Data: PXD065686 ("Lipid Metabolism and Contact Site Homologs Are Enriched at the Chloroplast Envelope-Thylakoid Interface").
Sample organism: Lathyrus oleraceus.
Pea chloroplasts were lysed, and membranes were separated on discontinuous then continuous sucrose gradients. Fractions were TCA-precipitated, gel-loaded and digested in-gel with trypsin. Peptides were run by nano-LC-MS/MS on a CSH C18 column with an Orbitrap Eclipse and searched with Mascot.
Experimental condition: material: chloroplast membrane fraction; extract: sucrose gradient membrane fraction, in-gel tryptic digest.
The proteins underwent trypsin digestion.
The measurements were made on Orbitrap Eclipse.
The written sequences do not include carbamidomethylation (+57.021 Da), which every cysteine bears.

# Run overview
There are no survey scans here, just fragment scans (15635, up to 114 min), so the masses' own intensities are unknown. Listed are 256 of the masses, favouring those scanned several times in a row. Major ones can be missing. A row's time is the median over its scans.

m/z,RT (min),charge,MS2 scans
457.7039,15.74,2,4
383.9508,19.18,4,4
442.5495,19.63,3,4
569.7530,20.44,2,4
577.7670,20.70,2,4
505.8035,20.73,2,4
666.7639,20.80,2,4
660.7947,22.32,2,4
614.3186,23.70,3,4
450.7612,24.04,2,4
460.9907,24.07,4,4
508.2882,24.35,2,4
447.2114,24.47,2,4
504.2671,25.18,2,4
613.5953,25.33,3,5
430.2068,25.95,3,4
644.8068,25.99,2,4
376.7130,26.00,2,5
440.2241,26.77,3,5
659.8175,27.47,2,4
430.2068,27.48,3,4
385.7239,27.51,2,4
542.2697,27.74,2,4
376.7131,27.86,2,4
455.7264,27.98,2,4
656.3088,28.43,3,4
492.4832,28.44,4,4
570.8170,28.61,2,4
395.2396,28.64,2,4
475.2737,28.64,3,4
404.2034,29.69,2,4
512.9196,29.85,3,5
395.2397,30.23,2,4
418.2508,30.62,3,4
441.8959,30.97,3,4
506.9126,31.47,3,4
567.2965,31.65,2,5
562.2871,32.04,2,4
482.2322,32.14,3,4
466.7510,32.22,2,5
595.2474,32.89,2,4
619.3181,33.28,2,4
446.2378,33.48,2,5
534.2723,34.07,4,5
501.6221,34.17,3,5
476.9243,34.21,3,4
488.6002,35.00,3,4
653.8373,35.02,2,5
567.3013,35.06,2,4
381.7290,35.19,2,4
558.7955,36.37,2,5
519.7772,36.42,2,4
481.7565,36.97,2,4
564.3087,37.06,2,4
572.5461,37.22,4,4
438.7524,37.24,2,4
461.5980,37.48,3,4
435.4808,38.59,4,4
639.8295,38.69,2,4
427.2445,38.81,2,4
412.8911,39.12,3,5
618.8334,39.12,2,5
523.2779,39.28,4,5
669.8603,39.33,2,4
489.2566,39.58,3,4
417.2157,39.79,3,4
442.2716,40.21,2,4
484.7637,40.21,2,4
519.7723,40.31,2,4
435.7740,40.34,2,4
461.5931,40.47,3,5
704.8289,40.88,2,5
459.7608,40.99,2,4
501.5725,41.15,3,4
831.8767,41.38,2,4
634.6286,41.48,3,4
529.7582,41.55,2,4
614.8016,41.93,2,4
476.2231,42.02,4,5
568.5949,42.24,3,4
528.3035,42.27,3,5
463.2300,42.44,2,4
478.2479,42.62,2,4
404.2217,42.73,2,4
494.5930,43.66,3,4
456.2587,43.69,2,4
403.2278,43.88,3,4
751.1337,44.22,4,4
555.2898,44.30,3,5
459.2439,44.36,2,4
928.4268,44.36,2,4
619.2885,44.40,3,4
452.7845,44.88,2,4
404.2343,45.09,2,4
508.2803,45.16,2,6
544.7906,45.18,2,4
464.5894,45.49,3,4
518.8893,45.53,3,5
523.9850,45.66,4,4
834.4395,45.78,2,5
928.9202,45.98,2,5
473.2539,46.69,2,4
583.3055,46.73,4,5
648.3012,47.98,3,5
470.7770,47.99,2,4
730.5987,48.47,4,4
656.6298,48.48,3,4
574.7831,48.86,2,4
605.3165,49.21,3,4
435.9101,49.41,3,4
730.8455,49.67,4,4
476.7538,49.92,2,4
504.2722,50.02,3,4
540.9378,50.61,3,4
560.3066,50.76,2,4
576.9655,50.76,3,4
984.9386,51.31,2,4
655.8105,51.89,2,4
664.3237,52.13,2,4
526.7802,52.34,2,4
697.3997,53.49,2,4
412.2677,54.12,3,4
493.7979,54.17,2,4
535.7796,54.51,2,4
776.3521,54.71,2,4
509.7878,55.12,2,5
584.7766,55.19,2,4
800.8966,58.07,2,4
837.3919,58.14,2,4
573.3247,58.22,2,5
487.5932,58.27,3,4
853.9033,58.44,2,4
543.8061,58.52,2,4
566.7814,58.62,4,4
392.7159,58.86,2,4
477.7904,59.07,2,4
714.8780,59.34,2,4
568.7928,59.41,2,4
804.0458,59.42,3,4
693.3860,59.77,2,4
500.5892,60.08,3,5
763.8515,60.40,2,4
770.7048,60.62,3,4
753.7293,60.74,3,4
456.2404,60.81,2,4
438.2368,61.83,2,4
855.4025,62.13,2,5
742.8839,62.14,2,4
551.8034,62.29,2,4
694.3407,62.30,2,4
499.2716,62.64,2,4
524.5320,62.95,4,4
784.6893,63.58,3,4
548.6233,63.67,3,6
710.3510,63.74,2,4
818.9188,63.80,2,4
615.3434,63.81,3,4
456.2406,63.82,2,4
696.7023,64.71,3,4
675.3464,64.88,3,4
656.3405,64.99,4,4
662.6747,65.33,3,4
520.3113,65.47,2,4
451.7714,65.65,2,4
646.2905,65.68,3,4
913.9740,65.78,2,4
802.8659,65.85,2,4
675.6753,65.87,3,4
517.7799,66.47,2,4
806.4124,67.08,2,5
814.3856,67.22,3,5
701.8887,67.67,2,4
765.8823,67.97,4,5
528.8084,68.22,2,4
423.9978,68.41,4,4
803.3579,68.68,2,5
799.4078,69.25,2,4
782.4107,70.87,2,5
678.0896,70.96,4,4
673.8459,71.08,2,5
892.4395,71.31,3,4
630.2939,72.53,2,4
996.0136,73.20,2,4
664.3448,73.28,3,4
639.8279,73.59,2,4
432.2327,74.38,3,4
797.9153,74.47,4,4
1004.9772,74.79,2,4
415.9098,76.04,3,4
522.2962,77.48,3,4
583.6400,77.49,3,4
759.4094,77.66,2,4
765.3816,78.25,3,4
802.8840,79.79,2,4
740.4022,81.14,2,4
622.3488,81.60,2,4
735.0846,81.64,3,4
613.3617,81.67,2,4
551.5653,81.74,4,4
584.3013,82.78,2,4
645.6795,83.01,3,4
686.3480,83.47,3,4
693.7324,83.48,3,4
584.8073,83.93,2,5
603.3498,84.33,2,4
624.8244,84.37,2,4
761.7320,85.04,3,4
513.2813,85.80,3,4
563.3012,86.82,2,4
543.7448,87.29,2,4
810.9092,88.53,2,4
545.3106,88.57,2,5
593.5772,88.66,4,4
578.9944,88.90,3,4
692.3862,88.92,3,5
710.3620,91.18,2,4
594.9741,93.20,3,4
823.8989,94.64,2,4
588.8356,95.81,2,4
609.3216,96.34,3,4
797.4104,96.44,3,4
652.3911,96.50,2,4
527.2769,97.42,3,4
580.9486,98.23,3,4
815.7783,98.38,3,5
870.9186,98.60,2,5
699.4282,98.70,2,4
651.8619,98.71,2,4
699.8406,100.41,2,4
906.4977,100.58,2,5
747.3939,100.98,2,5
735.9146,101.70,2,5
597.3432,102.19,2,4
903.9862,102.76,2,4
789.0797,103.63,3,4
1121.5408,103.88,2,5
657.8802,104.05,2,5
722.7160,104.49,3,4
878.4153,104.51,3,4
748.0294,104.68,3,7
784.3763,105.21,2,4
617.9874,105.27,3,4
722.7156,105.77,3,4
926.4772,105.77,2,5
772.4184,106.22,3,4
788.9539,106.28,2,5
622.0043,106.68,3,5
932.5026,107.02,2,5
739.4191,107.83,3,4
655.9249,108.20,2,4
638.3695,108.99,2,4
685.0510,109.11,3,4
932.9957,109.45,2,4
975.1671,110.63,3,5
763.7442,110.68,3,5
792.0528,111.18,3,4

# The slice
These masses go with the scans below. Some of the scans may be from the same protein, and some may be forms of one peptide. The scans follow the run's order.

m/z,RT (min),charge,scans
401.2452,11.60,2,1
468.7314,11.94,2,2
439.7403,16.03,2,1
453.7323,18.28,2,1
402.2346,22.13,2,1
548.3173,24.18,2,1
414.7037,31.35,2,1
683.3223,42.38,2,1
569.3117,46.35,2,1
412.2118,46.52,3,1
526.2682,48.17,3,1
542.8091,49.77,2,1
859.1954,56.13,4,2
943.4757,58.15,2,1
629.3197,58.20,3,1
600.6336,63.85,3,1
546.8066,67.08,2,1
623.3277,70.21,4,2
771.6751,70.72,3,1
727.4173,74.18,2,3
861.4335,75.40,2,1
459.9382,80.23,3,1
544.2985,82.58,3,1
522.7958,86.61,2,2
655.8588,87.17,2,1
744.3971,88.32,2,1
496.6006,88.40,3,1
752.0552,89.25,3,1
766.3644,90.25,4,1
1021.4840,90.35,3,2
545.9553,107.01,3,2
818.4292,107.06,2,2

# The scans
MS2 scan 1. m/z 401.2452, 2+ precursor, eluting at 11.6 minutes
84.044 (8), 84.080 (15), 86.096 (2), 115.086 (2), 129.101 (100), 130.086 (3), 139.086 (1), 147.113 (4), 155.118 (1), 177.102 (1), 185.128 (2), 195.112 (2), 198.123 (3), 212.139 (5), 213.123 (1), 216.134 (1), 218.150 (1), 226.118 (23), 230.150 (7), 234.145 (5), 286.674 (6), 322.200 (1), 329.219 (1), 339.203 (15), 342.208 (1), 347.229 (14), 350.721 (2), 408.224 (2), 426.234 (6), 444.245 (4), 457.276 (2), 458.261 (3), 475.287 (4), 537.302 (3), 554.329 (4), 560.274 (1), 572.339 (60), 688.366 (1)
Peak assignments:
147.113 y1
234.145 y2
347.229 y3
475.287 y4
572.339 y5
286.674 y5²⁺
350.721 y6²⁺
230.150 b2
129.101 y1-H2O
130.086 y1-NH3
216.134 y2-H2O
329.219 y3-H2O
457.276 y4-H2O
458.261 y4-NH3
554.329 y5-H2O
342.208 y6-NH3²⁺
212.139 b2-H2O
213.123 b2-NH3
339.203 internal PQL
426.234 internal PQLS
84.044 imm(Q-NH3)
84.080 imm(K-NH3)
86.096 imm(L/I)
Possible identities:
#1 TKPQLSK (90%)
#2 KTVQTPK (5%)
Different peptides fit this precursor.

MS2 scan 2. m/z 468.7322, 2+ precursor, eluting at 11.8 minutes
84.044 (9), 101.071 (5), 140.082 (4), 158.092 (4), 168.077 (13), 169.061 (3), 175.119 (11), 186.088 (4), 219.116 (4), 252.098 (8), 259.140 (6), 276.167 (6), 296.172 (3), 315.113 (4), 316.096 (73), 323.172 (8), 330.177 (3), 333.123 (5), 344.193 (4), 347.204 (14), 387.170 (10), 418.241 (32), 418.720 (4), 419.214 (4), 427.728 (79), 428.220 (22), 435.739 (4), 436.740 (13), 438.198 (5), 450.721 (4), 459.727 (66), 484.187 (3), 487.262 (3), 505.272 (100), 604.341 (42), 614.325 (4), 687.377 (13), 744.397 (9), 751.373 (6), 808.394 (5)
Peak assignments:
175.119 y1
276.167 y2
347.204 y3
418.241 y4
505.272 y5
604.341 y6
751.373 y7
808.394 y8
186.088 b2
333.123 b3
259.140 y2-NH3
330.177 y3-NH3
487.262 y5-H2O
687.377 y7-CH4SO
744.397 y8-CH4SO
168.077 b2-H2O
169.061 b2-NH3
315.113 b3-H2O
316.096 b3-NH3
101.071 a1
158.092 a2
459.727 p-H2O²⁺
84.044 imm(Q-NH3)
Possible identities:
#1 QGM(+15.99)VSAATR (99%)
From: Rieske domain-containing protein (KIW84_071846, A0A9D4VJC8)

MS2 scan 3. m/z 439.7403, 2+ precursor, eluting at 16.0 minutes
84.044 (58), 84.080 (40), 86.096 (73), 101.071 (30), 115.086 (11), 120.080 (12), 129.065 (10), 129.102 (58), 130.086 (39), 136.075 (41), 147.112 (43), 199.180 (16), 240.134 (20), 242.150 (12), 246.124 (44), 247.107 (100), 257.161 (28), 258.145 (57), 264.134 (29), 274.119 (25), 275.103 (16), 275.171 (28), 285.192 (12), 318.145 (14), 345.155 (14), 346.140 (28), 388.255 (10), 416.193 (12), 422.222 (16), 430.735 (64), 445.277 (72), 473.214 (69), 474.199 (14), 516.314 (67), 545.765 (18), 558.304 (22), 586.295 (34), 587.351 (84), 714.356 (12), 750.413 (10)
Peak assignments:
147.112 y1
275.171 y2
388.255 y3
445.277 y4
516.314 y5
587.351 y6
750.413 y7
129.102 y1-H2O
130.086 y1-NH3
257.161 y2-H2O
258.145 y2-NH3
274.119 b2-H2O
275.103 b2-NH3
345.155 b3-H2O
346.140 b3-NH3
416.193 b4-H2O
473.214 b5-H2O
474.199 b5-NH3
586.295 b6-H2O
714.356 b7-H2O
101.071 a1
264.134 a2
430.735 p-H2O²⁺
129.065 internal AG
242.150 internal LQ
84.044 imm(Q-NH3)
84.080 imm(K-NH3)
86.096 imm(L/I)
136.075 imm(Y)
Possible identities:
#1 QYAAGLQK (99%)
From: 1-deoxy-D-xylulose-5-phosphate reductoisomerase (KIW84_046107, A0A9D4XM75)

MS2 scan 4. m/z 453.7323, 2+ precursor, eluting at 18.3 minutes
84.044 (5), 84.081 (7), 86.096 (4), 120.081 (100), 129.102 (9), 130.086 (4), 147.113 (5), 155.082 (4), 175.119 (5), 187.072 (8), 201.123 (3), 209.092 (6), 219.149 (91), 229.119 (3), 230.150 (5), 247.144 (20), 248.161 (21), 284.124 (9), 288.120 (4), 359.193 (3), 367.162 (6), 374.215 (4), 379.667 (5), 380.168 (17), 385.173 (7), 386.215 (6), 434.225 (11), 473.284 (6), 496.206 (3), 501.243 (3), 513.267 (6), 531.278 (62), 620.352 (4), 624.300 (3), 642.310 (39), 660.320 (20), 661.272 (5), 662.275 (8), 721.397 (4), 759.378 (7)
Peak assignments:
147.113 y1
248.161 y2
434.225 y4
531.278 y5
660.320 y6
247.144 b2
129.102 y1-H2O
130.086 y1-NH3
230.150 y2-H2O
359.193 y3-H2O
513.267 y5-H2O
642.310 y6-H2O
219.149 a2
155.082 internal PG
187.072 internal GE
201.123 internal VE-CO
229.119 internal VE
284.124 internal EPG
288.120 internal GET
385.173 internal PGET
84.044 imm(E-H2O)
84.081 imm(K-NH3)
120.081 imm(F)
Possible identities:
#1 FVEPGETK (99%)
From: 3-isopropylmalate dehydratase (KIW84_077062, A0A9D5A355)

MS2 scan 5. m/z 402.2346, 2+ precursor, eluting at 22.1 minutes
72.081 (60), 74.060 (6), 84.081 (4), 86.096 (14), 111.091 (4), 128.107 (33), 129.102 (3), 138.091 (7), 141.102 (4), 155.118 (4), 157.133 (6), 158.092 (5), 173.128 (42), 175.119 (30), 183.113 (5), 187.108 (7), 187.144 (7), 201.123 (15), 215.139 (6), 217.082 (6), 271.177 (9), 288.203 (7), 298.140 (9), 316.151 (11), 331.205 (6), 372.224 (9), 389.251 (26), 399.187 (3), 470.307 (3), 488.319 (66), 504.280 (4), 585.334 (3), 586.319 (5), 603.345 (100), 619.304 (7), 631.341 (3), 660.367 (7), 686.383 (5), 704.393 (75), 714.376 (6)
Peak assignments:
175.119 y1
288.203 y2
389.251 y3
488.319 y4
603.345 y5
704.393 y6
201.123 b2
316.151 b3
158.092 y1-NH3
271.177 y2-NH3
372.224 y3-NH3
470.307 y4-H2O
585.334 y5-H2O
586.319 y5-NH3
686.383 y6-H2O
183.113 b2-H2O
298.140 b3-H2O
173.128 a2
187.144 internal TL-CO
215.139 internal TL
217.082 internal TD
72.081 imm(V)
74.060 imm(T)
86.096 imm(L/I)
Possible identities:
#1 VTDVTLR (99%)
From: monodehydroascorbate reductase (NADH) (KIW84_035069, A0A9D5B5F5)

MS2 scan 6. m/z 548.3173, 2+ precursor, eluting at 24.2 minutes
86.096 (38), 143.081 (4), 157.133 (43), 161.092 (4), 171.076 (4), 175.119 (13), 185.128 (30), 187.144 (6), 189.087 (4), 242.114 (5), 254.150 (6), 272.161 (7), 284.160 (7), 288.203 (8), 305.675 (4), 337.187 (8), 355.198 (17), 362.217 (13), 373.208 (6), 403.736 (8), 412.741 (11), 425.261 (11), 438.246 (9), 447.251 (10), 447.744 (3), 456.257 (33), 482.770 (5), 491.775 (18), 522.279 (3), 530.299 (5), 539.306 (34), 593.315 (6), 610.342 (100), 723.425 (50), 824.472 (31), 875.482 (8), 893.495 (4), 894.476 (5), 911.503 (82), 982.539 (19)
Peak assignments:
175.119 y1
288.203 y2
425.261 y3
539.306 y4
610.342 y5
305.675 y5²⁺
723.425 y6
362.217 y6²⁺
824.472 y7
412.741 y7²⁺
911.503 y8
456.257 y8²⁺
982.539 y9
491.775 y9²⁺
185.128 b2
272.161 b3
373.208 b4
522.279 y4-NH3
593.315 y5-NH3
403.736 y7-H2O²⁺
893.495 y8-H2O
894.476 y8-NH3
447.251 y8-H2O²⁺
447.744 y8-NH3²⁺
482.770 y9-H2O²⁺
254.150 b3-H2O
355.198 b4-H2O
157.133 a2
161.092 internal ST-CO
171.076 internal ST-H2O
189.087 internal ST
86.096 imm(L/I)
Possible identities:
#1 LASTIANHIR (99%)
From: Large ribosomal subunit protein uL13c (KIW84_044098, A0A9D4XGX6)

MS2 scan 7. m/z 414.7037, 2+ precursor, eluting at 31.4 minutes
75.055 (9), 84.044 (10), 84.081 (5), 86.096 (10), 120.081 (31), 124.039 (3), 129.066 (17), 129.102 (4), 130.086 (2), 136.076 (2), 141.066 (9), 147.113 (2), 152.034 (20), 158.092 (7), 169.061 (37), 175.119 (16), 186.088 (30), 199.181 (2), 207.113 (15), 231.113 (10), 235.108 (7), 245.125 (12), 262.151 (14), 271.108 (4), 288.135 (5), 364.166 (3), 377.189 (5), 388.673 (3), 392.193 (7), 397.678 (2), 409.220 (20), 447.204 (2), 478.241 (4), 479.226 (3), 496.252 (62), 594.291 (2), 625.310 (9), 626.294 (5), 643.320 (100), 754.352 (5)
Peak assignments:
175.119 y1
262.151 y2
409.220 y3
496.252 y4
643.320 y5
186.088 b2
245.125 y2-NH3
392.193 y3-NH3
478.241 y4-H2O
479.226 y4-NH3
625.310 y5-H2O
626.294 y5-NH3
754.352 y6-NH3
377.189 y6-H2O²⁺
169.061 b2-NH3
158.092 a2
207.113 internal FS-CO
235.108 internal FS
84.044 imm(Q-NH3)
120.081 imm(F)
Possible identities:
#1 GQFSFSR (99%)
From: Peptidase S49 domain-containing protein (KIW84_010733, A0A9D4YPC1)

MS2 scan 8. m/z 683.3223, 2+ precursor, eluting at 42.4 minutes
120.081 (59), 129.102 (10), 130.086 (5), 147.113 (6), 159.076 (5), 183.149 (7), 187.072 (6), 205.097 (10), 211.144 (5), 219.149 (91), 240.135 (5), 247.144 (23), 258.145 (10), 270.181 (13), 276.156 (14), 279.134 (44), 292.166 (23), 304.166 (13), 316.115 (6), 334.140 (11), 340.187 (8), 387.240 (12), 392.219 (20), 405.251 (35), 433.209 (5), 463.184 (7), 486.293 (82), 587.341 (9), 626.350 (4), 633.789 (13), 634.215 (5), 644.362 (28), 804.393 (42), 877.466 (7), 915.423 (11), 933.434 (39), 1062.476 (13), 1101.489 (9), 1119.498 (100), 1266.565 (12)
Peak assignments:
147.113 y1
276.156 y2
486.293 y4
587.341 y5
644.362 y6
804.393 y7
933.434 y8
1062.476 y9
1119.498 y10
1266.565 y11
633.789 y11²⁺
247.144 b2
304.166 b3
433.209 b4
129.102 y1-H2O
130.086 y1-NH3
258.145 y2-H2O
626.350 y6-H2O
915.423 y8-H2O
1101.489 y10-H2O
219.149 a2
159.076 internal GT
183.149 internal PI-CO
187.072 internal GE
205.097 internal FG
211.144 internal PI
316.115 internal GEE
334.140 internal FGE
340.187 internal PIE
463.184 internal FGEE
120.081 imm(F)
Possible identities:
#1 VFGEECGTPIEK (99%)
From: Phosphotransferase (KIW84_011206, A0A9D4YPW2)

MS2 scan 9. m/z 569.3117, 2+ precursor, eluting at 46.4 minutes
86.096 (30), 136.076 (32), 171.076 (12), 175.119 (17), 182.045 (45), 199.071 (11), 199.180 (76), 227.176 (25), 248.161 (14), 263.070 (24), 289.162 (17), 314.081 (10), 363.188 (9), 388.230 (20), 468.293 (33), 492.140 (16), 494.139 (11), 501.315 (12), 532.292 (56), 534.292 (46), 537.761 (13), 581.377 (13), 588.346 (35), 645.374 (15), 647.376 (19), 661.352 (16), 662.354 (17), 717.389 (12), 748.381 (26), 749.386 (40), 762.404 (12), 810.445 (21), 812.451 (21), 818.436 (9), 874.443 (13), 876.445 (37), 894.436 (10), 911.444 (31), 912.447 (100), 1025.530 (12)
Peak assignments:
248.161 y2
363.188 y3
661.352 y6
748.381 y7
911.444 y8
227.176 b2
534.292 b5
662.354 b6
199.180 a2
86.096 imm(L/I)
136.076 imm(Y)
Possible identities:
#1 LLYSGQLDTK (99%)
From: Uncharacterized protein (KIW84_071393, A0A9D4VKF0)
Apparently also in the isolation window: DM(+15.99)NDLPM(+15.99)LR, 2+, precursor 568.76. Ions: y1 175.119, b2 263.070, b4 492.140, y4 532.292, y5 645.374, y7 874.443

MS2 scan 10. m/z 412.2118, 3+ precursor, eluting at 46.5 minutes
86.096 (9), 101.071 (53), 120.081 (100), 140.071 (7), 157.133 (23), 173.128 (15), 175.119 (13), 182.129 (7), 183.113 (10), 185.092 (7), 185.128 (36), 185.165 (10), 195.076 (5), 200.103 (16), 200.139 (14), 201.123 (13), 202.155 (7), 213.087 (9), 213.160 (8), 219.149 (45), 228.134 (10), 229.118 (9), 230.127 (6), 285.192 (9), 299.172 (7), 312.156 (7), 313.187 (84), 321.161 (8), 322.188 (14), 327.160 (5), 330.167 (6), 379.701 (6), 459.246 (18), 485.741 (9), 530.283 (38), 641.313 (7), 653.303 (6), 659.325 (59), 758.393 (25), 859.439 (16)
Peak assignments:
175.119 y1
322.188 y2
459.246 y3
230.127 y3²⁺
530.283 y4
659.325 y5
330.167 y5²⁺
758.393 y6
379.701 y6²⁺
859.439 y7
641.313 y5-H2O
321.161 y5-H2O²⁺
485.741 y8-H2O²⁺
219.149 a2
173.128 internal TV-CO
183.113 internal TV-H2O
201.123 internal TV
229.118 internal VE
120.081 imm(F)
Possible identities:
#1 FVETVEAHFR (99%)
From: Ribosomal protein (KIW84_074861, A0A9D4VTE2)

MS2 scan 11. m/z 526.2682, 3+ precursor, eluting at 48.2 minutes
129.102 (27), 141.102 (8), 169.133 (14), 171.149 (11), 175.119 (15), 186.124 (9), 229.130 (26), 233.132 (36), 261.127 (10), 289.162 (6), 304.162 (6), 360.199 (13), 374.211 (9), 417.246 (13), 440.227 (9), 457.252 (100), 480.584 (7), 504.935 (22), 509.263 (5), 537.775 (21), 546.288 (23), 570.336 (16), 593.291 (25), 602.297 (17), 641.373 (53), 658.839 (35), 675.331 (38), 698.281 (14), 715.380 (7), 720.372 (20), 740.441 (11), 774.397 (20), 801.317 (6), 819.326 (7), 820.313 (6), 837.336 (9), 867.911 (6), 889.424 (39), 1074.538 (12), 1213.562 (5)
Peak assignments:
175.119 y1
304.162 y2
417.246 y3
546.288 y4
675.331 y5
774.397 y6
889.424 y7
509.263 y8²⁺
1074.538 y9
537.775 y9²⁺
602.297 y10²⁺
658.839 y11²⁺
715.380 y12²⁺
261.127 b2
374.211 b3
593.291 y10-H2O²⁺
233.132 a2
504.935 p-CH4SO³⁺
186.124 internal GK
Possible identities:
#1 M(+15.99)LLEGKDVEEIER (99%)
From: Embryo defective (KIW84_075213, A0A9D4VT54)
Apparently also in the isolation window: GASTGYDNAVALPAGGR, 3+, precursor 526.26. Ions: y3 289.162, y4 360.199, y5 457.252, y6 570.336, y7 641.373, y8 740.441, b9 837.336

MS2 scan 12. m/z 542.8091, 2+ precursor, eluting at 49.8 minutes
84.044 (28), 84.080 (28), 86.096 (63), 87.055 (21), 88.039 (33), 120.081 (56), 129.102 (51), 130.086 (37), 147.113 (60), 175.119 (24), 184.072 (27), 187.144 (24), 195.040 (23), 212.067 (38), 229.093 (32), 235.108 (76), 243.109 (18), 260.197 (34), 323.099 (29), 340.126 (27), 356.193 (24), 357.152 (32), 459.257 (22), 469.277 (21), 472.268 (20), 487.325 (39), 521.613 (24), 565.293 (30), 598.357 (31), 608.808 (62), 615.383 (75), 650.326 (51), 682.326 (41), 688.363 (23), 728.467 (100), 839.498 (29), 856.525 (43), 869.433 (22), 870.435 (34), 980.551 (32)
Peak assignments:
147.113 y1
260.197 y2
487.325 y4
615.383 y5
728.467 y6
856.525 y7
229.093 b2
357.152 b3
129.102 y1-H2O
130.086 y1-NH3
598.357 y5-NH3
839.498 y7-NH3
212.067 b2-NH3
340.126 b3-NH3
87.055 a1
243.109 internal NQ
356.193 internal NQL
469.277 internal LQNL
84.044 imm(Q-NH3)
84.080 imm(K-NH3)
86.096 imm(L/I)
Possible identities:
#1 NNQLQNLIK (99%)
From: Strictosidine synthase conserved region domain-containing protein (KIW84_013723, A0A9D5GY75)

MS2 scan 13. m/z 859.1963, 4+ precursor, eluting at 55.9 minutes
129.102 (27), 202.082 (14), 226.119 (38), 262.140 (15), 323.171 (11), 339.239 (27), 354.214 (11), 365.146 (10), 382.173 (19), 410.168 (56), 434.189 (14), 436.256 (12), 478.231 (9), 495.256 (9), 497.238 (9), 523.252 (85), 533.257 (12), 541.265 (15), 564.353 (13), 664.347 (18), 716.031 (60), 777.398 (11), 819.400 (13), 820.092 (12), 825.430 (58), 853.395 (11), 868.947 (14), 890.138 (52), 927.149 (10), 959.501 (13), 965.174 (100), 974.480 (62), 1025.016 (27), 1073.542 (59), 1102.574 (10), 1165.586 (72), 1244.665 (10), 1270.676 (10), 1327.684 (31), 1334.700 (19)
Peak assignments:
262.140 y2
434.189 y4
533.257 y5
974.480 y10
1102.574 y11
1327.684 y13
664.347 y13²⁺
825.430 y16²⁺
868.947 y17²⁺
1025.016 y20²⁺
1073.542 y21²⁺
716.031 y21³⁺
1165.586 y23²⁺
777.398 y23³⁺
820.092 y24³⁺
1334.700 y26²⁺
890.138 y26³⁺
965.174 y28³⁺
541.265 b5
129.102 y1-H2O
410.168 b4-H2O
523.252 b5-H2O
1270.676 b12-H2O
202.082 internal SN
226.119 internal PQ
323.171 internal PQP
339.239 internal PLK
354.214 internal PQK
436.256 internal LPQP
497.238 internal PPSQS
564.353 internal PQPLK
Possible identities:
#1 EPSNLPQPLKPSPPSQSPPQPQKPSSAVVGDDK (90%)
From: Light-harvesting complex-like protein ohp2 (KIW84_065149, A0A9D5A721)

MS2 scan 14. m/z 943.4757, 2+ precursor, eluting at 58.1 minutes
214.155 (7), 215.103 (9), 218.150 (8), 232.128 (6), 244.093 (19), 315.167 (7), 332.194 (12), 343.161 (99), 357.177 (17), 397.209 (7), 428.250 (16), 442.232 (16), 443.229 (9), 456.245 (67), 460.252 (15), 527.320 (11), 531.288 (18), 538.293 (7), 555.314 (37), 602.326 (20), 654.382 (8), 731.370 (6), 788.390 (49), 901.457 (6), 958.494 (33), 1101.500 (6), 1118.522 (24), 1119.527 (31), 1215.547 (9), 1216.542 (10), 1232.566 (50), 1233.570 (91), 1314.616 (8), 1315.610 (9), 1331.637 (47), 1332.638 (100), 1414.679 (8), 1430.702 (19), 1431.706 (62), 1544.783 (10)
Peak assignments:
218.150 y2
332.194 y3
460.252 y4
531.288 y5
602.326 y6
731.370 y7
788.390 y8
958.494 y10
1118.522 y11
1232.566 y12
1331.637 y13
1430.702 y14
215.103 b2
343.161 b3
456.245 b4
555.314 b5
654.382 b6
443.229 y4-NH3
442.232 y9-H2O²⁺
1101.500 y11-NH3
1215.547 y12-NH3
1314.616 y13-NH3
315.167 a3
428.250 a4
527.320 a5
244.093 internal DQ
357.177 internal DQI
1119.527 y11 M+1
1216.542 y12-NH3 M+1
1315.610 y13-NH3 M+1
Possible identities:
#1 VDQIVVNCGIGEAAQNAK (99%)
From: Large ribosomal subunit protein uL5c (KIW84_033537, A0A9D4XXV9)

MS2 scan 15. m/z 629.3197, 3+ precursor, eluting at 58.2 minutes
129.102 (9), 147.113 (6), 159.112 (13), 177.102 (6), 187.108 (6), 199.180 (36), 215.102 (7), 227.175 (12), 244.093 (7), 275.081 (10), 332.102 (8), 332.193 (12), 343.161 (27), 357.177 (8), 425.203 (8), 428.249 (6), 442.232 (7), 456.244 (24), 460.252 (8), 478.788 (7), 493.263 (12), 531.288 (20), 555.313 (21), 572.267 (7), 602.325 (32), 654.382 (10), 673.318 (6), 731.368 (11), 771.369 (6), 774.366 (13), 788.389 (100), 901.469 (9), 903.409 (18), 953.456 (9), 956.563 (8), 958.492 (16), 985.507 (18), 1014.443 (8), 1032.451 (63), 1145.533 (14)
The same neutral mass as scan 14, in a different charge state and at about the same time. Recurring here: that scan's b6, y3, y4, y5, y6, y7, y8 and y10.
Peak assignments:
147.113 y1
332.193 y3
460.252 y4
531.288 y5
602.325 y6
731.368 y7
788.389 y8
901.469 y9
958.492 y10
215.102 b2
343.161 b3
456.244 b4
555.313 b5
654.382 b6
129.102 y1-H2O
771.369 y8-NH3
442.232 y9-H2O²⁺
187.108 a2
428.249 a4
244.093 internal DQ
275.081 internal NC
332.102 internal NCG
357.177 internal DQI
Possible identities:
#1 VDQIVVNCGIGEAAQNAK (99%)
From: Large ribosomal subunit protein uL5c (KIW84_033537, A0A9D4XXV9)
Apparently also in the isolation window: LLEETTFYDK, 2+, precursor 629.81. Ions: b2 227.175, y3 425.203, y4 572.267, y5 673.318, y6 774.366, y7 903.409, y8 1032.451, y9 1145.533

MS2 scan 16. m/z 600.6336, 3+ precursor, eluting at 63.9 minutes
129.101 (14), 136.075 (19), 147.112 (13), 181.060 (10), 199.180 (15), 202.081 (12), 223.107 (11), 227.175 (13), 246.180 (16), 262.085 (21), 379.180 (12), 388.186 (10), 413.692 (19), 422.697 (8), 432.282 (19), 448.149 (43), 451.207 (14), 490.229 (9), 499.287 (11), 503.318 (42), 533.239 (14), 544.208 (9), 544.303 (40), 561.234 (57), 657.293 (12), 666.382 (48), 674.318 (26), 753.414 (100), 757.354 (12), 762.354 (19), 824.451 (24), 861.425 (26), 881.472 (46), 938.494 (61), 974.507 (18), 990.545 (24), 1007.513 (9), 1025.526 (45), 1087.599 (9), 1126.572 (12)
Peak assignments:
147.112 y1
246.180 y2
432.282 y4
503.318 y5
666.382 y6
753.414 y7
824.451 y8
881.472 y9
938.494 y10
1025.526 y11
1126.572 y12
262.085 b2
448.149 b4
561.234 b5
674.318 b6
129.101 y1-H2O
1007.513 y11-H2O
544.208 b5-NH3
657.293 b6-NH3
757.354 b7-H2O
533.239 a5
199.180 internal IL-CO
202.081 internal SGG
227.175 internal IL
136.075 imm(Y)
Possible identities:
#1 NM(+15.99)GEILTSGGASYASVVK (99%)
From: Uncharacterized protein (KIW84_054967, A0A9D5AJ66)

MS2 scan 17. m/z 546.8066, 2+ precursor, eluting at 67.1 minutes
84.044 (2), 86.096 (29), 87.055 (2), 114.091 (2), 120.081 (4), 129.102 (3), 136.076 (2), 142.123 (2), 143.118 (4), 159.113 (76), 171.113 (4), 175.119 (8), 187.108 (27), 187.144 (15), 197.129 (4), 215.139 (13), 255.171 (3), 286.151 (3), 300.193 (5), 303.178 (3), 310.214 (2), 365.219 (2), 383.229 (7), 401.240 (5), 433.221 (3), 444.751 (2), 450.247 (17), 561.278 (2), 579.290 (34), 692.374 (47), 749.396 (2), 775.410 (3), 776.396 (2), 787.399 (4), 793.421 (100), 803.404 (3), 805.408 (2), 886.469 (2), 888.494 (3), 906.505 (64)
Peak assignments:
175.119 y1
303.178 y2
450.247 y3
579.290 y4
692.374 y5
793.421 y6
906.505 y7
187.108 b2
300.193 b3
401.240 b4
286.151 y2-NH3
433.221 y3-NH3
561.278 y4-H2O
775.410 y6-H2O
776.396 y6-NH3
888.494 y7-H2O
444.751 y7-H2O²⁺
383.229 b4-H2O
159.113 a2
187.144 internal IT-CO
197.129 internal IT-H2O
215.139 internal IT
84.044 imm(E-H2O)
86.096 imm(L/I)
120.081 imm(F)
Possible identities:
#1 SVITLEFQR (99%)
From: Light-harvesting complex-like protein ohp2 (KIW84_065149, A0A9D5A721)

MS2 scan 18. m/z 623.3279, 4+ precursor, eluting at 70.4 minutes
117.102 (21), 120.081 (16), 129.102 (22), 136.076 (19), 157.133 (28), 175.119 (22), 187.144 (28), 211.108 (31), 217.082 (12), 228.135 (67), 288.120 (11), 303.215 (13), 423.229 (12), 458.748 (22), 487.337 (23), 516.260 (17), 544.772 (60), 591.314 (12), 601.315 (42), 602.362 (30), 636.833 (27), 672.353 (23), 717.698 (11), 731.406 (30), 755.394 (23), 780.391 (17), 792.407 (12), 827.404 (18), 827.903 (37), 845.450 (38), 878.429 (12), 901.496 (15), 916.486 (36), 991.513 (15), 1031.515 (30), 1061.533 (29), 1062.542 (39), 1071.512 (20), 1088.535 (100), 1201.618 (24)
Peak assignments:
175.119 y1
303.215 y2
487.337 y4
602.362 y5
731.406 y6
845.450 y7
423.229 y7²⁺
916.486 y8
458.748 y8²⁺
1031.515 y9
516.260 y9²⁺
1088.535 y10
544.772 y10²⁺
1201.618 y11
601.315 y11²⁺
636.833 y12²⁺
672.353 y13²⁺
780.391 y15²⁺
228.135 b2
1071.512 y10-NH3
211.108 b2-NH3
217.082 internal SE
288.120 internal SEA
136.076 imm(Y)
Possible identities:
#1 VQLADKYLSEAALGDANEDAIKR (99%)
From: Ribulose bisphosphate carboxylase/oxygenase activase, chloroplastic (KIW84_053606, A0A9D5AH20)

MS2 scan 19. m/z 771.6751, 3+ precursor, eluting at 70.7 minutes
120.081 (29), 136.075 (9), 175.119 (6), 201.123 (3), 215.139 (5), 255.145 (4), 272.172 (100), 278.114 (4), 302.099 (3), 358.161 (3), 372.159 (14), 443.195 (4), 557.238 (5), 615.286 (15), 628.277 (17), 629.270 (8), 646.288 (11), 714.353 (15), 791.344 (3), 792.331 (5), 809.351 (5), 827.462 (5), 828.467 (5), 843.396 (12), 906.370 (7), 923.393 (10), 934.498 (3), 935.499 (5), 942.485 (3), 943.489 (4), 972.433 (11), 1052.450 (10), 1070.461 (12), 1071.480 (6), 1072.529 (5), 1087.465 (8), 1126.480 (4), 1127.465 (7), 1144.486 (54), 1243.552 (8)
Peak assignments:
175.119 y1
272.172 y2
615.286 y5
714.353 y6
843.396 y7
972.433 y8
1087.465 y9
1144.486 y10
1243.552 y11
646.288 b6
809.351 b7
923.393 b8
1070.461 b9
255.145 y2-NH3
1126.480 y10-H2O
1127.465 y10-NH3
372.159 b3-H2O
443.195 b4-H2O
557.238 b5-H2O
628.277 b6-H2O
791.344 b7-H2O
792.331 b7-NH3
906.370 b8-NH3
1052.450 b9-H2O
215.139 a2
278.114 internal YN
302.099 internal GDE
358.161 internal EEV
120.081 imm(F)
136.075 imm(Y)
Possible identities:
#1 ELM(+15.99)ANAYNFVGDEEVNNDPR (99%)
From: Protein phosphatase (KIW84_054374, A0A9D5AI79)

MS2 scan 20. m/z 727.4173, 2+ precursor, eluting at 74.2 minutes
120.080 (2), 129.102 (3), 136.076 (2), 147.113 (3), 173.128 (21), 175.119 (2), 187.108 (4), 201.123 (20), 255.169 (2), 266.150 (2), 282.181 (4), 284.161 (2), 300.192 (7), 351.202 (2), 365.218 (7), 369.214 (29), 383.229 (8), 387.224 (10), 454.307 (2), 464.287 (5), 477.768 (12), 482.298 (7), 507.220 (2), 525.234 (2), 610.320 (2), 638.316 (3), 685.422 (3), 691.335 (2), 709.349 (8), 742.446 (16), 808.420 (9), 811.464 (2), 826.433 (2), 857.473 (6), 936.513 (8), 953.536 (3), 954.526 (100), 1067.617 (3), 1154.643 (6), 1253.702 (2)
Peak assignments: none made
Possible identities: unassigned

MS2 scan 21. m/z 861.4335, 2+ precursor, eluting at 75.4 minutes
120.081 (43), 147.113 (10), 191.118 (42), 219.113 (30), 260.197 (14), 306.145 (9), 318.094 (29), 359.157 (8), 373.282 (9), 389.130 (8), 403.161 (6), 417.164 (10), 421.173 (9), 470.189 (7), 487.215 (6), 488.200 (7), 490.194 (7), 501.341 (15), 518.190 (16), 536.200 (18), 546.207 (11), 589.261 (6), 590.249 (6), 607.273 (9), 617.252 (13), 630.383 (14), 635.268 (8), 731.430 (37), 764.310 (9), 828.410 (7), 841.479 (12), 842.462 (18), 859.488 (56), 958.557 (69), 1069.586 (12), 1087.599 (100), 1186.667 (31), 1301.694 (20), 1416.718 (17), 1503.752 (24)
Peak assignments:
147.113 y1
260.197 y2
373.282 y3
501.341 y4
630.383 y5
731.430 y6
859.488 y7
958.557 y8
1087.599 y9
1186.667 y10
1301.694 y11
1416.718 y12
1503.752 y13
219.113 b2
306.145 b3
421.173 b4
536.200 b5
635.268 b6
764.310 b7
841.479 y7-H2O
842.462 y7-NH3
1069.586 y9-H2O
403.161 b4-H2O
518.190 b5-H2O
617.252 b6-H2O
191.118 a2
607.273 a6
318.094 internal SDD
359.157 internal QTE
389.130 internal ASDD
417.164 internal SDDV
487.215 internal QTEQ
120.081 imm(F)
Possible identities:
#1 FASDDVEVQTEQILK (99%)
From: Uncharacterized protein (KIW84_054967, A0A9D5AJ66)

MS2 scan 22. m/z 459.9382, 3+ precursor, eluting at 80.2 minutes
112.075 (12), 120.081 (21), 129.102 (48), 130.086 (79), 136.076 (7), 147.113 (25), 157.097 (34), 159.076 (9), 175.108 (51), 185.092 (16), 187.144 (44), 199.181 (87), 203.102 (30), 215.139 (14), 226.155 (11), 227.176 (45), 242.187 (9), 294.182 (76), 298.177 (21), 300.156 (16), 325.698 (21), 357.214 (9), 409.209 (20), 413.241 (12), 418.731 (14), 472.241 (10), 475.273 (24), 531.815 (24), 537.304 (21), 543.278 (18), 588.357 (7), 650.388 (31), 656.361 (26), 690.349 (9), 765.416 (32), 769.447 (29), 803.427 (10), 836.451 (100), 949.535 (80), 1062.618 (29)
Peak assignments:
147.113 y1
294.182 y2
409.209 y3
537.304 y4
650.388 y5
325.698 y5²⁺
765.416 y6
836.451 y7
418.731 y7²⁺
949.535 y8
475.273 y8²⁺
1062.618 y9
531.815 y9²⁺
588.357 y10²⁺
203.102 b2
129.102 y1-H2O
130.086 y1-NH3
185.092 b2-H2O
298.177 b3-H2O
175.108 a2
187.144 internal TI-CO
199.181 internal IL-CO
215.139 internal TI
227.176 internal IL
242.187 internal LK
300.156 internal LAD
357.214 internal DLK
413.241 internal LLAD
472.241 internal DLKD
120.081 imm(F)
Possible identities:
#1 TTILLADLKDFK (99%)
From: Uncharacterized protein (KIW84_054967, A0A9D5AJ66)

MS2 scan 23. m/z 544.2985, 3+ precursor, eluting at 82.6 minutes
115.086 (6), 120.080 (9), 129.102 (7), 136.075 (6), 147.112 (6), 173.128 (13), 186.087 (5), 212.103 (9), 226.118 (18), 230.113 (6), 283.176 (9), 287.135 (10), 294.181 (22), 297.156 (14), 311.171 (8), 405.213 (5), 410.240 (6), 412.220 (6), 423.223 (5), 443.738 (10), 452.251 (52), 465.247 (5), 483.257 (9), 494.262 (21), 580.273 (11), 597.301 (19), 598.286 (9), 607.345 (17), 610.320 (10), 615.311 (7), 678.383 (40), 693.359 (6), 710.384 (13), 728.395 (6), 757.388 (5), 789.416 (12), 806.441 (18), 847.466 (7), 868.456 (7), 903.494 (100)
Peak assignments:
147.112 y1
294.181 y2
423.223 y3
494.262 y4
607.345 y5
678.383 y6
806.441 y7
903.494 y8
452.251 y8²⁺
230.113 b3
615.311 b7
728.395 b8
129.102 y1-H2O
405.213 y3-H2O
789.416 y7-NH3
443.738 y8-NH3²⁺
212.103 b3-H2O
311.171 b4-H2O
412.220 b5-H2O
483.257 b6-H2O
597.301 b7-H2O
598.286 b7-NH3
710.384 b8-H2O
186.087 internal AN
226.118 internal PQ
287.135 internal TAN
297.156 internal PQA
410.240 internal IPQA
610.320 internal PQAIAE
120.080 imm(F)
Possible identities:
#1 AGTVTANIPQAIAEFK (99%)
From: Ribosomal protein (KIW84_074861, A0A9D4VTE2)

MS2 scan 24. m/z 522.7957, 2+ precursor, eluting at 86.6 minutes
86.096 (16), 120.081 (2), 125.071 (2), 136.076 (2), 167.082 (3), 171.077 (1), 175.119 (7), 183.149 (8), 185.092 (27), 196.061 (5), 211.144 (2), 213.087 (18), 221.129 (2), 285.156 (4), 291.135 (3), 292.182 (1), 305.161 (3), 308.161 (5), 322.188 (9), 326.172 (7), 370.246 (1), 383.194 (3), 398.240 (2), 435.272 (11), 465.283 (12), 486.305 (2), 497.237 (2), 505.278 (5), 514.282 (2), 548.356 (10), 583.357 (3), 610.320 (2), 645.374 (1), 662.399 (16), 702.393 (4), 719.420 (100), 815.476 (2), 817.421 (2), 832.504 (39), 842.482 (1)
Peak assignments:
175.119 y1
322.188 y2
435.272 y3
548.356 y4
662.399 y5
719.420 y6
832.504 y7
465.283 y8²⁺
213.087 b2
326.172 b3
383.194 b4
497.237 b5
610.320 b6
305.161 y2-NH3
645.374 y5-NH3
702.393 y6-NH3
815.476 y7-NH3
308.161 b3-H2O
185.092 a2
514.282 p-NH3²⁺
183.149 internal PL-CO
211.144 internal PL
285.156 internal LGN
398.240 internal LGNL
86.096 imm(L/I)
120.081 imm(F)
Possible identities:
#1 DPLGNLIFR (99%)
From: HNH nuclease domain-containing protein (KIW84_041654, A0A9D5ALM9)

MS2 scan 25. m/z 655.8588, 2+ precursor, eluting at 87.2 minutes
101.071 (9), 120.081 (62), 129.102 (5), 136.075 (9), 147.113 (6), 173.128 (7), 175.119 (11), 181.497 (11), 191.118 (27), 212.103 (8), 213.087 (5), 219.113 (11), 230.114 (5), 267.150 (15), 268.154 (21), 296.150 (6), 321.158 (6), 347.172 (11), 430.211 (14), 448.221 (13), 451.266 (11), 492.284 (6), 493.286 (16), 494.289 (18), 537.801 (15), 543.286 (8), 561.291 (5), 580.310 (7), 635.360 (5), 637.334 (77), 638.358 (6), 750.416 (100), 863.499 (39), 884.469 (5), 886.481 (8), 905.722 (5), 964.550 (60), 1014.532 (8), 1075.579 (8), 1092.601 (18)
Peak assignments:
175.119 y1
451.266 y3
580.310 y4
637.334 y5
750.416 y6
863.499 y7
964.550 y8
1092.601 y9
219.113 b2
347.172 b3
448.221 b4
321.158 y2-NH3
1075.579 y9-NH3
537.801 y9-H2O²⁺
430.211 b4-H2O
191.118 a2
212.103 internal QT-H2O
230.114 internal QT
101.071 imm(Q)
120.081 imm(F)
136.075 imm(Y)
Possible identities:
#1 AFQTILGEIYR (99%)
From: Ras- protein RABA2a (KIW84_015913, A0A9D5BS48)

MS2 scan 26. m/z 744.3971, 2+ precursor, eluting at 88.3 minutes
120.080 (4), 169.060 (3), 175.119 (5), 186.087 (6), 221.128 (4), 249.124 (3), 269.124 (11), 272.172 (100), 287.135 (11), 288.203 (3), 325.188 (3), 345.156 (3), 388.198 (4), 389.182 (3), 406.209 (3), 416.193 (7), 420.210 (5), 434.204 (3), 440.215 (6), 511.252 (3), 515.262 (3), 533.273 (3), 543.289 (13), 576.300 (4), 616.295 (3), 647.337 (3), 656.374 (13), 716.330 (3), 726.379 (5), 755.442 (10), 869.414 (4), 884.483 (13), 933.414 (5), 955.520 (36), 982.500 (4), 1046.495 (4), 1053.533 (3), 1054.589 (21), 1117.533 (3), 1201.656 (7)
Peak assignments:
175.119 y1
272.172 y2
543.289 y5
656.374 y6
755.442 y7
884.483 y8
955.520 y9
1054.589 y10
1201.656 y11
186.087 b2
287.135 b3
434.204 b4
533.273 b5
169.060 b2-NH3
269.124 b3-H2O
416.193 b4-H2O
515.262 b5-H2O
716.330 b7-NH3
406.209 a4
221.128 internal TF-CO
249.124 internal TF
120.080 imm(F)
Possible identities:
#1 ANTFVAEVLGVDPR (99%)
From: Malate dehydrogenase (MDH, Q5JC56)

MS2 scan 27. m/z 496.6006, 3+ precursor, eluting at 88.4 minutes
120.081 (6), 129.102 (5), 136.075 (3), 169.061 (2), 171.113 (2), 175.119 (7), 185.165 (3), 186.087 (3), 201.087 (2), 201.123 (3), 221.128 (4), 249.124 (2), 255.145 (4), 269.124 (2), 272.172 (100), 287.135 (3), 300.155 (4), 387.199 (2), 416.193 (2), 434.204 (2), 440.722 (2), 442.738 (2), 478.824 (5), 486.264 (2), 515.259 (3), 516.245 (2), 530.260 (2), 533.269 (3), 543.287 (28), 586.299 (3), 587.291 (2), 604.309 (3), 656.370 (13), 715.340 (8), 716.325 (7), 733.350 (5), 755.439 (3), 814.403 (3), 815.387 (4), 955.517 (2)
Same neutral mass as scan 26, in a different charge state and at about the same time. The peaks in common include that scan's b4, b5, y1, y2, y5, y6, y7 and y9.
Peak assignments:
175.119 y1
272.172 y2
387.199 y3
486.264 y4
543.287 y5
656.370 y6
755.439 y7
442.738 y8²⁺
955.517 y9
186.087 b2
287.135 b3
434.204 b4
533.269 b5
604.309 b6
733.350 b7
255.145 y2-NH3
169.061 b2-NH3
269.124 b3-H2O
416.193 b4-H2O
515.259 b5-H2O
516.245 b5-NH3
586.299 b6-H2O
587.291 b6-NH3
715.340 b7-H2O
716.325 b7-NH3
814.403 b8-H2O
815.387 b8-NH3
171.113 internal VA
201.087 internal AE
221.128 internal TF-CO
249.124 internal TF
300.155 internal VAE
120.081 imm(F)
Possible identities:
#1 ANTFVAEVLGVDPR (99%)
From: Malate dehydrogenase (MDH, Q5JC56)

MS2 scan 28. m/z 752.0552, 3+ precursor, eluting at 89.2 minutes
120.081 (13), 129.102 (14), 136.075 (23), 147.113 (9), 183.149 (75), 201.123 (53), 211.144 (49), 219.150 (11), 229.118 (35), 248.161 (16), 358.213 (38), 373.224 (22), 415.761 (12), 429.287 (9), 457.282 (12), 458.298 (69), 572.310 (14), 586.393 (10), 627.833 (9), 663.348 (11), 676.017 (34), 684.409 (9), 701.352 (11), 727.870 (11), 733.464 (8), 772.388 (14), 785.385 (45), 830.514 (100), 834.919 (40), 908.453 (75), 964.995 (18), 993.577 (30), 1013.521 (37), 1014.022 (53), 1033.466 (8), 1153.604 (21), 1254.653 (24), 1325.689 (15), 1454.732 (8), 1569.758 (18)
Peak assignments:
147.113 y1
248.161 y2
458.298 y4
586.393 y5
733.464 y6
830.514 y7
415.761 y7²⁺
993.577 y8
1153.604 y9
1254.653 y10
627.833 y10²⁺
1325.689 y11
663.348 y11²⁺
1454.732 y12
727.870 y12²⁺
1569.758 y13
785.385 y13²⁺
834.919 y14²⁺
908.453 y15²⁺
964.995 y16²⁺
1013.521 y17²⁺
676.017 y17³⁺
229.118 b2
129.102 y1-H2O
201.123 a2
183.149 internal PL-CO
211.144 internal PL
358.213 internal PLF
373.224 internal PFK
457.282 internal PLFV
572.310 internal PLFVD
684.409 internal PFKPLT
701.352 internal PLFVDE
120.081 imm(F)
136.075 imm(Y)
1014.022 y17²⁺ M+1
Possible identities:
#1 VEPLFVDEATCYPFKPLTK (99%)
From: DUF220 domain-containing protein (KIW84_043673, A0A9D4XIY8)

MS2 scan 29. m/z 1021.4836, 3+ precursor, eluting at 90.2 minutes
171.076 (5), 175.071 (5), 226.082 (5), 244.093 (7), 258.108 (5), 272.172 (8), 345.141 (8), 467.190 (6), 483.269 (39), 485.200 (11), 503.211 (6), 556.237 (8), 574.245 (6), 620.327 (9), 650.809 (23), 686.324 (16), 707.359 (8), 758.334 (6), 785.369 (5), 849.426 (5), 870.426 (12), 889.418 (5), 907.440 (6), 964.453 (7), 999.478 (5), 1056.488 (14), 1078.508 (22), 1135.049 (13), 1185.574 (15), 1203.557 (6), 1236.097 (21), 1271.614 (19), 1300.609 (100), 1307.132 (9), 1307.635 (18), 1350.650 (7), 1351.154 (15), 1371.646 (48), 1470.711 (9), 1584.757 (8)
Peak assignments:
272.172 y2
483.269 y4
620.327 y5
707.359 y6
870.426 y7
1056.488 y9
1203.557 y10
1300.609 y11
650.809 y11²⁺
1371.646 y12
686.324 y12²⁺
1470.711 y13
1584.757 y14
849.426 y15²⁺
964.453 y17²⁺
1078.508 y19²⁺
1135.049 y20²⁺
1185.574 y21²⁺
1236.097 y22²⁺
1271.614 y23²⁺
1307.132 y24²⁺
1350.650 y25²⁺
175.071 b2
907.440 b10
244.093 b3-H2O
345.141 b4-H2O
503.211 b6-H2O
574.245 b7-H2O
1307.635 y24²⁺ M+1
1351.154 y25²⁺ M+1
Possible identities:
#1 SSSTSAATTLLDDDLNVAPFGEYSHPNPR (99%)
From: HNH nuclease domain-containing protein (KIW84_041654, A0A9D5ALM9)

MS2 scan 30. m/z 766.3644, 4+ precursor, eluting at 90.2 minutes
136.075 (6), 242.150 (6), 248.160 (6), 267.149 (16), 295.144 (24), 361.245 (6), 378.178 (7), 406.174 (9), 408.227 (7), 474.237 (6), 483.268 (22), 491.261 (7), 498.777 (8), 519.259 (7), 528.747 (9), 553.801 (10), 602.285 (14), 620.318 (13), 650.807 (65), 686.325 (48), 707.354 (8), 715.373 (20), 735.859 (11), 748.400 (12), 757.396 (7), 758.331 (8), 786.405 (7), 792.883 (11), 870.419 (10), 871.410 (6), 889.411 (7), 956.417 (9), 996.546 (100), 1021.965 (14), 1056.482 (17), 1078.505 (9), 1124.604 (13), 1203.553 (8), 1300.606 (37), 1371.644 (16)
Same neutral mass as scan 29, in a different charge state and at about the same time. Recurring here: that scan's y7, y9, y10, y11, y11²⁺, y12, y12²⁺ and y19²⁺.
Peak assignments:
483.268 y4
620.318 y5
707.354 y6
870.419 y7
1056.482 y9
528.747 y9²⁺
1203.553 y10
602.285 y10²⁺
1300.606 y11
650.807 y11²⁺
1371.644 y12
686.325 y12²⁺
735.859 y13²⁺
792.883 y14²⁺
1021.965 y18²⁺
1078.505 y19²⁺
136.075 imm(Y)
Possible identities:
#1 SSSTSAATTLLDDDLNVAPFGEYSHPNPR (90%)
From: HNH nuclease domain-containing protein (KIW84_041654, A0A9D5ALM9)

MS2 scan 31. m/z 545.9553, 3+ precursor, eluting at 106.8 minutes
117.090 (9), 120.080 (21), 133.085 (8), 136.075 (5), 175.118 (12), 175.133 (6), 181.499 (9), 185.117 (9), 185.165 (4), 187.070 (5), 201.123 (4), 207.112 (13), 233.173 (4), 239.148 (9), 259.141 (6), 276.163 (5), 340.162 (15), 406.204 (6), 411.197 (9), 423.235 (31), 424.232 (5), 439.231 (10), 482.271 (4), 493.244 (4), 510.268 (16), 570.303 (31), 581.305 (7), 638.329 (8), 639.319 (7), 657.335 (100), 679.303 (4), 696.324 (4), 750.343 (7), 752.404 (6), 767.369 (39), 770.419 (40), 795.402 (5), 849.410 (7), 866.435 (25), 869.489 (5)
Peak assignments:
175.118 y1
276.163 y2
423.235 y3
570.303 y4
657.335 y5
770.419 y6
869.489 y7
411.197 b4
510.268 b5
581.305 b6
638.329 b7
767.369 b8
866.435 b9
259.141 y2-NH3
406.204 y3-NH3
639.319 y5-H2O
752.404 y6-H2O
493.244 b5-NH3
750.343 b8-NH3
849.410 b9-NH3
482.271 a5
187.070 internal GE
201.123 internal LS
340.162 internal PNQ
439.231 internal PNQV
120.080 imm(F)
Possible identities:
#1 APNQVAGEVLSFFTR (99%)
From: Protein COFACTOR ASSEMBLY OF COMPLEX C SUBUNIT B ccb1 (KIW84_033119, A0A9D4Y0G2)

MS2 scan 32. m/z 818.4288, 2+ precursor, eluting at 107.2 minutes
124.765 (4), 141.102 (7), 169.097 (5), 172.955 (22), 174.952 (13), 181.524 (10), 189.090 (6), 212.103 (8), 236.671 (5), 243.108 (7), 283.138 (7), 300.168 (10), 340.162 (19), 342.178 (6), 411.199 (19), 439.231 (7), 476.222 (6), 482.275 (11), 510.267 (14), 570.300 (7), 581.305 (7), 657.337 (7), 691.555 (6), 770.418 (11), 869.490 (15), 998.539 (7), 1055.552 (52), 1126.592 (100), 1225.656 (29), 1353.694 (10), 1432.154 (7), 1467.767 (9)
The same neutral mass as scan 31, in a different charge state and at about the same time. The peaks in common include that scan's b4, b5, b6, y4, y5, y6 and y7.
Peak assignments:
570.300 y4
657.337 y5
770.418 y6
869.490 y7
998.539 y8
1055.552 y9
1126.592 y10
1225.656 y11
1467.767 y13
169.097 b2
283.138 b3
411.199 b4
510.267 b5
581.305 b6
141.102 a2
482.275 a5
212.103 internal PN
243.108 internal NQ
340.162 internal PNQ
342.178 internal NQV
439.231 internal PNQV
Possible identities:
#1 APNQVAGEVLSFFTR (99%)
From: Protein COFACTOR ASSEMBLY OF COMPLEX C SUBUNIT B ccb1 (KIW84_033119, A0A9D4Y0G2)

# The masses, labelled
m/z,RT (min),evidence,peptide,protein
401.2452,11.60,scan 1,TKPQLSK,-
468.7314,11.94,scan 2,QGM(+15.99)VSAATR,Rieske domain-containing protein (A0A9D4VJC8)
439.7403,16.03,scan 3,QYAAGLQK,1-deoxy-D-xylulose-5-phosphate reductoisomerase (A0A9D4XM75)
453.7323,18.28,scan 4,FVEPGETK,3-isopropylmalate dehydratase (A0A9D5A355)
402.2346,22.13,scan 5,VTDVTLR,monodehydroascorbate reductase (NADH) (A0A9D5B5F5)
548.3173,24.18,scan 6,LASTIANHIR,Large ribosomal subunit protein uL13c (A0A9D4XGX6)
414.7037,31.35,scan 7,GQFSFSR,Peptidase S49 domain-containing protein (A0A9D4YPC1)
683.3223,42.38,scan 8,VFGEECGTPIEK,Phosphotransferase (A0A9D4YPW2)
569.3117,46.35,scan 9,LLYSGQLDTK,Uncharacterized protein (A0A9D4VKF0)
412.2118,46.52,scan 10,FVETVEAHFR,Ribosomal protein (A0A9D4VTE2)
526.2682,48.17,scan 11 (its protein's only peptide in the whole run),M(+15.99)LLEGKDVEEIER,Embryo defective (A0A9D4VT54) (rests on one peptide)
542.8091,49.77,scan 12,NNQLQNLIK,Strictosidine synthase conserved region domain-containing protein (A0A9D5GY75)
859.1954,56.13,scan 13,EPSNLPQPLKPSPPSQSPPQPQKPSSAVVGDDK,Light-harvesting complex-like protein ohp2 (A0A9D5A721)
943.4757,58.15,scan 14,VDQIVVNCGIGEAAQNAK,Large ribosomal subunit protein uL5c (A0A9D4XXV9)
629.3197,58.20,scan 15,VDQIVVNCGIGEAAQNAK,Large ribosomal subunit protein uL5c (A0A9D4XXV9)
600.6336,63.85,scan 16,NM(+15.99)GEILTSGGASYASVVK,Uncharacterized protein (A0A9D5AJ66)
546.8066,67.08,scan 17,SVITLEFQR,Light-harvesting complex-like protein ohp2 (A0A9D5A721)
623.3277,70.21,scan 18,VQLADKYLSEAALGDANEDAIKR,"Ribulose bisphosphate carboxylase/oxygenase activase, chloroplastic (A0A9D5AH20)"
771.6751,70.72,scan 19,ELM(+15.99)ANAYNFVGDEEVNNDPR,Protein phosphatase (A0A9D5AI79)
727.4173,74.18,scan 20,unlabelled,-
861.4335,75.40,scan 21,FASDDVEVQTEQILK,Uncharacterized protein (A0A9D5AJ66)
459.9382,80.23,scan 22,TTILLADLKDFK,Uncharacterized protein (A0A9D5AJ66)
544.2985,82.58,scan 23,AGTVTANIPQAIAEFK,Ribosomal protein (A0A9D4VTE2)
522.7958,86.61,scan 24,DPLGNLIFR,HNH nuclease domain-containing protein (A0A9D5ALM9)
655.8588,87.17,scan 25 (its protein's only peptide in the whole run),AFQTILGEIYR,Ras- protein RABA2a (A0A9D5BS48) (rests on one peptide)
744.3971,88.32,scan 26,ANTFVAEVLGVDPR,MDH
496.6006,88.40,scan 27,ANTFVAEVLGVDPR,MDH
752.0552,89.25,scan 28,VEPLFVDEATCYPFKPLTK,DUF220 domain-containing protein (A0A9D4XIY8)
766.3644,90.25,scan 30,SSSTSAATTLLDDDLNVAPFGEYSHPNPR,HNH nuclease domain-containing protein (A0A9D5ALM9)
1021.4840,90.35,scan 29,SSSTSAATTLLDDDLNVAPFGEYSHPNPR,HNH nuclease domain-containing protein (A0A9D5ALM9)
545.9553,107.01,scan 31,APNQVAGEVLSFFTR,Protein COFACTOR ASSEMBLY OF COMPLEX C SUBUNIT B ccb1 (A0A9D4Y0G2)
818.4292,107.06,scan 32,APNQVAGEVLSFFTR,Protein COFACTOR ASSEMBLY OF COMPLEX C SUBUNIT B ccb1 (A0A9D4Y0G2)

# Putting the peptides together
- Scans 10 and 23: 2 peptides of Ribosomal protein (KIW84_074861, A0A9D4VTE2). These scans cover residues 171-180 and 275-290 of its 370 residues.
- Scans 13 and 17: 2 peptides of Light-harvesting complex-like protein ohp2 (KIW84_065149, A0A9D5A721). These scans cover residues 84-125 of its 199 residues.
- Scans 16, 21 and 22: 3 peptides of Uncharacterized protein (KIW84_054967, A0A9D5AJ66). These scans cover residues 104-148 of its 187 residues.
- Scans 24, 29 and 30: 2 peptides of HNH nuclease domain-containing protein (KIW84_041654, A0A9D5ALM9). These scans cover residues 46-74 and 102-110 of its 199 residues.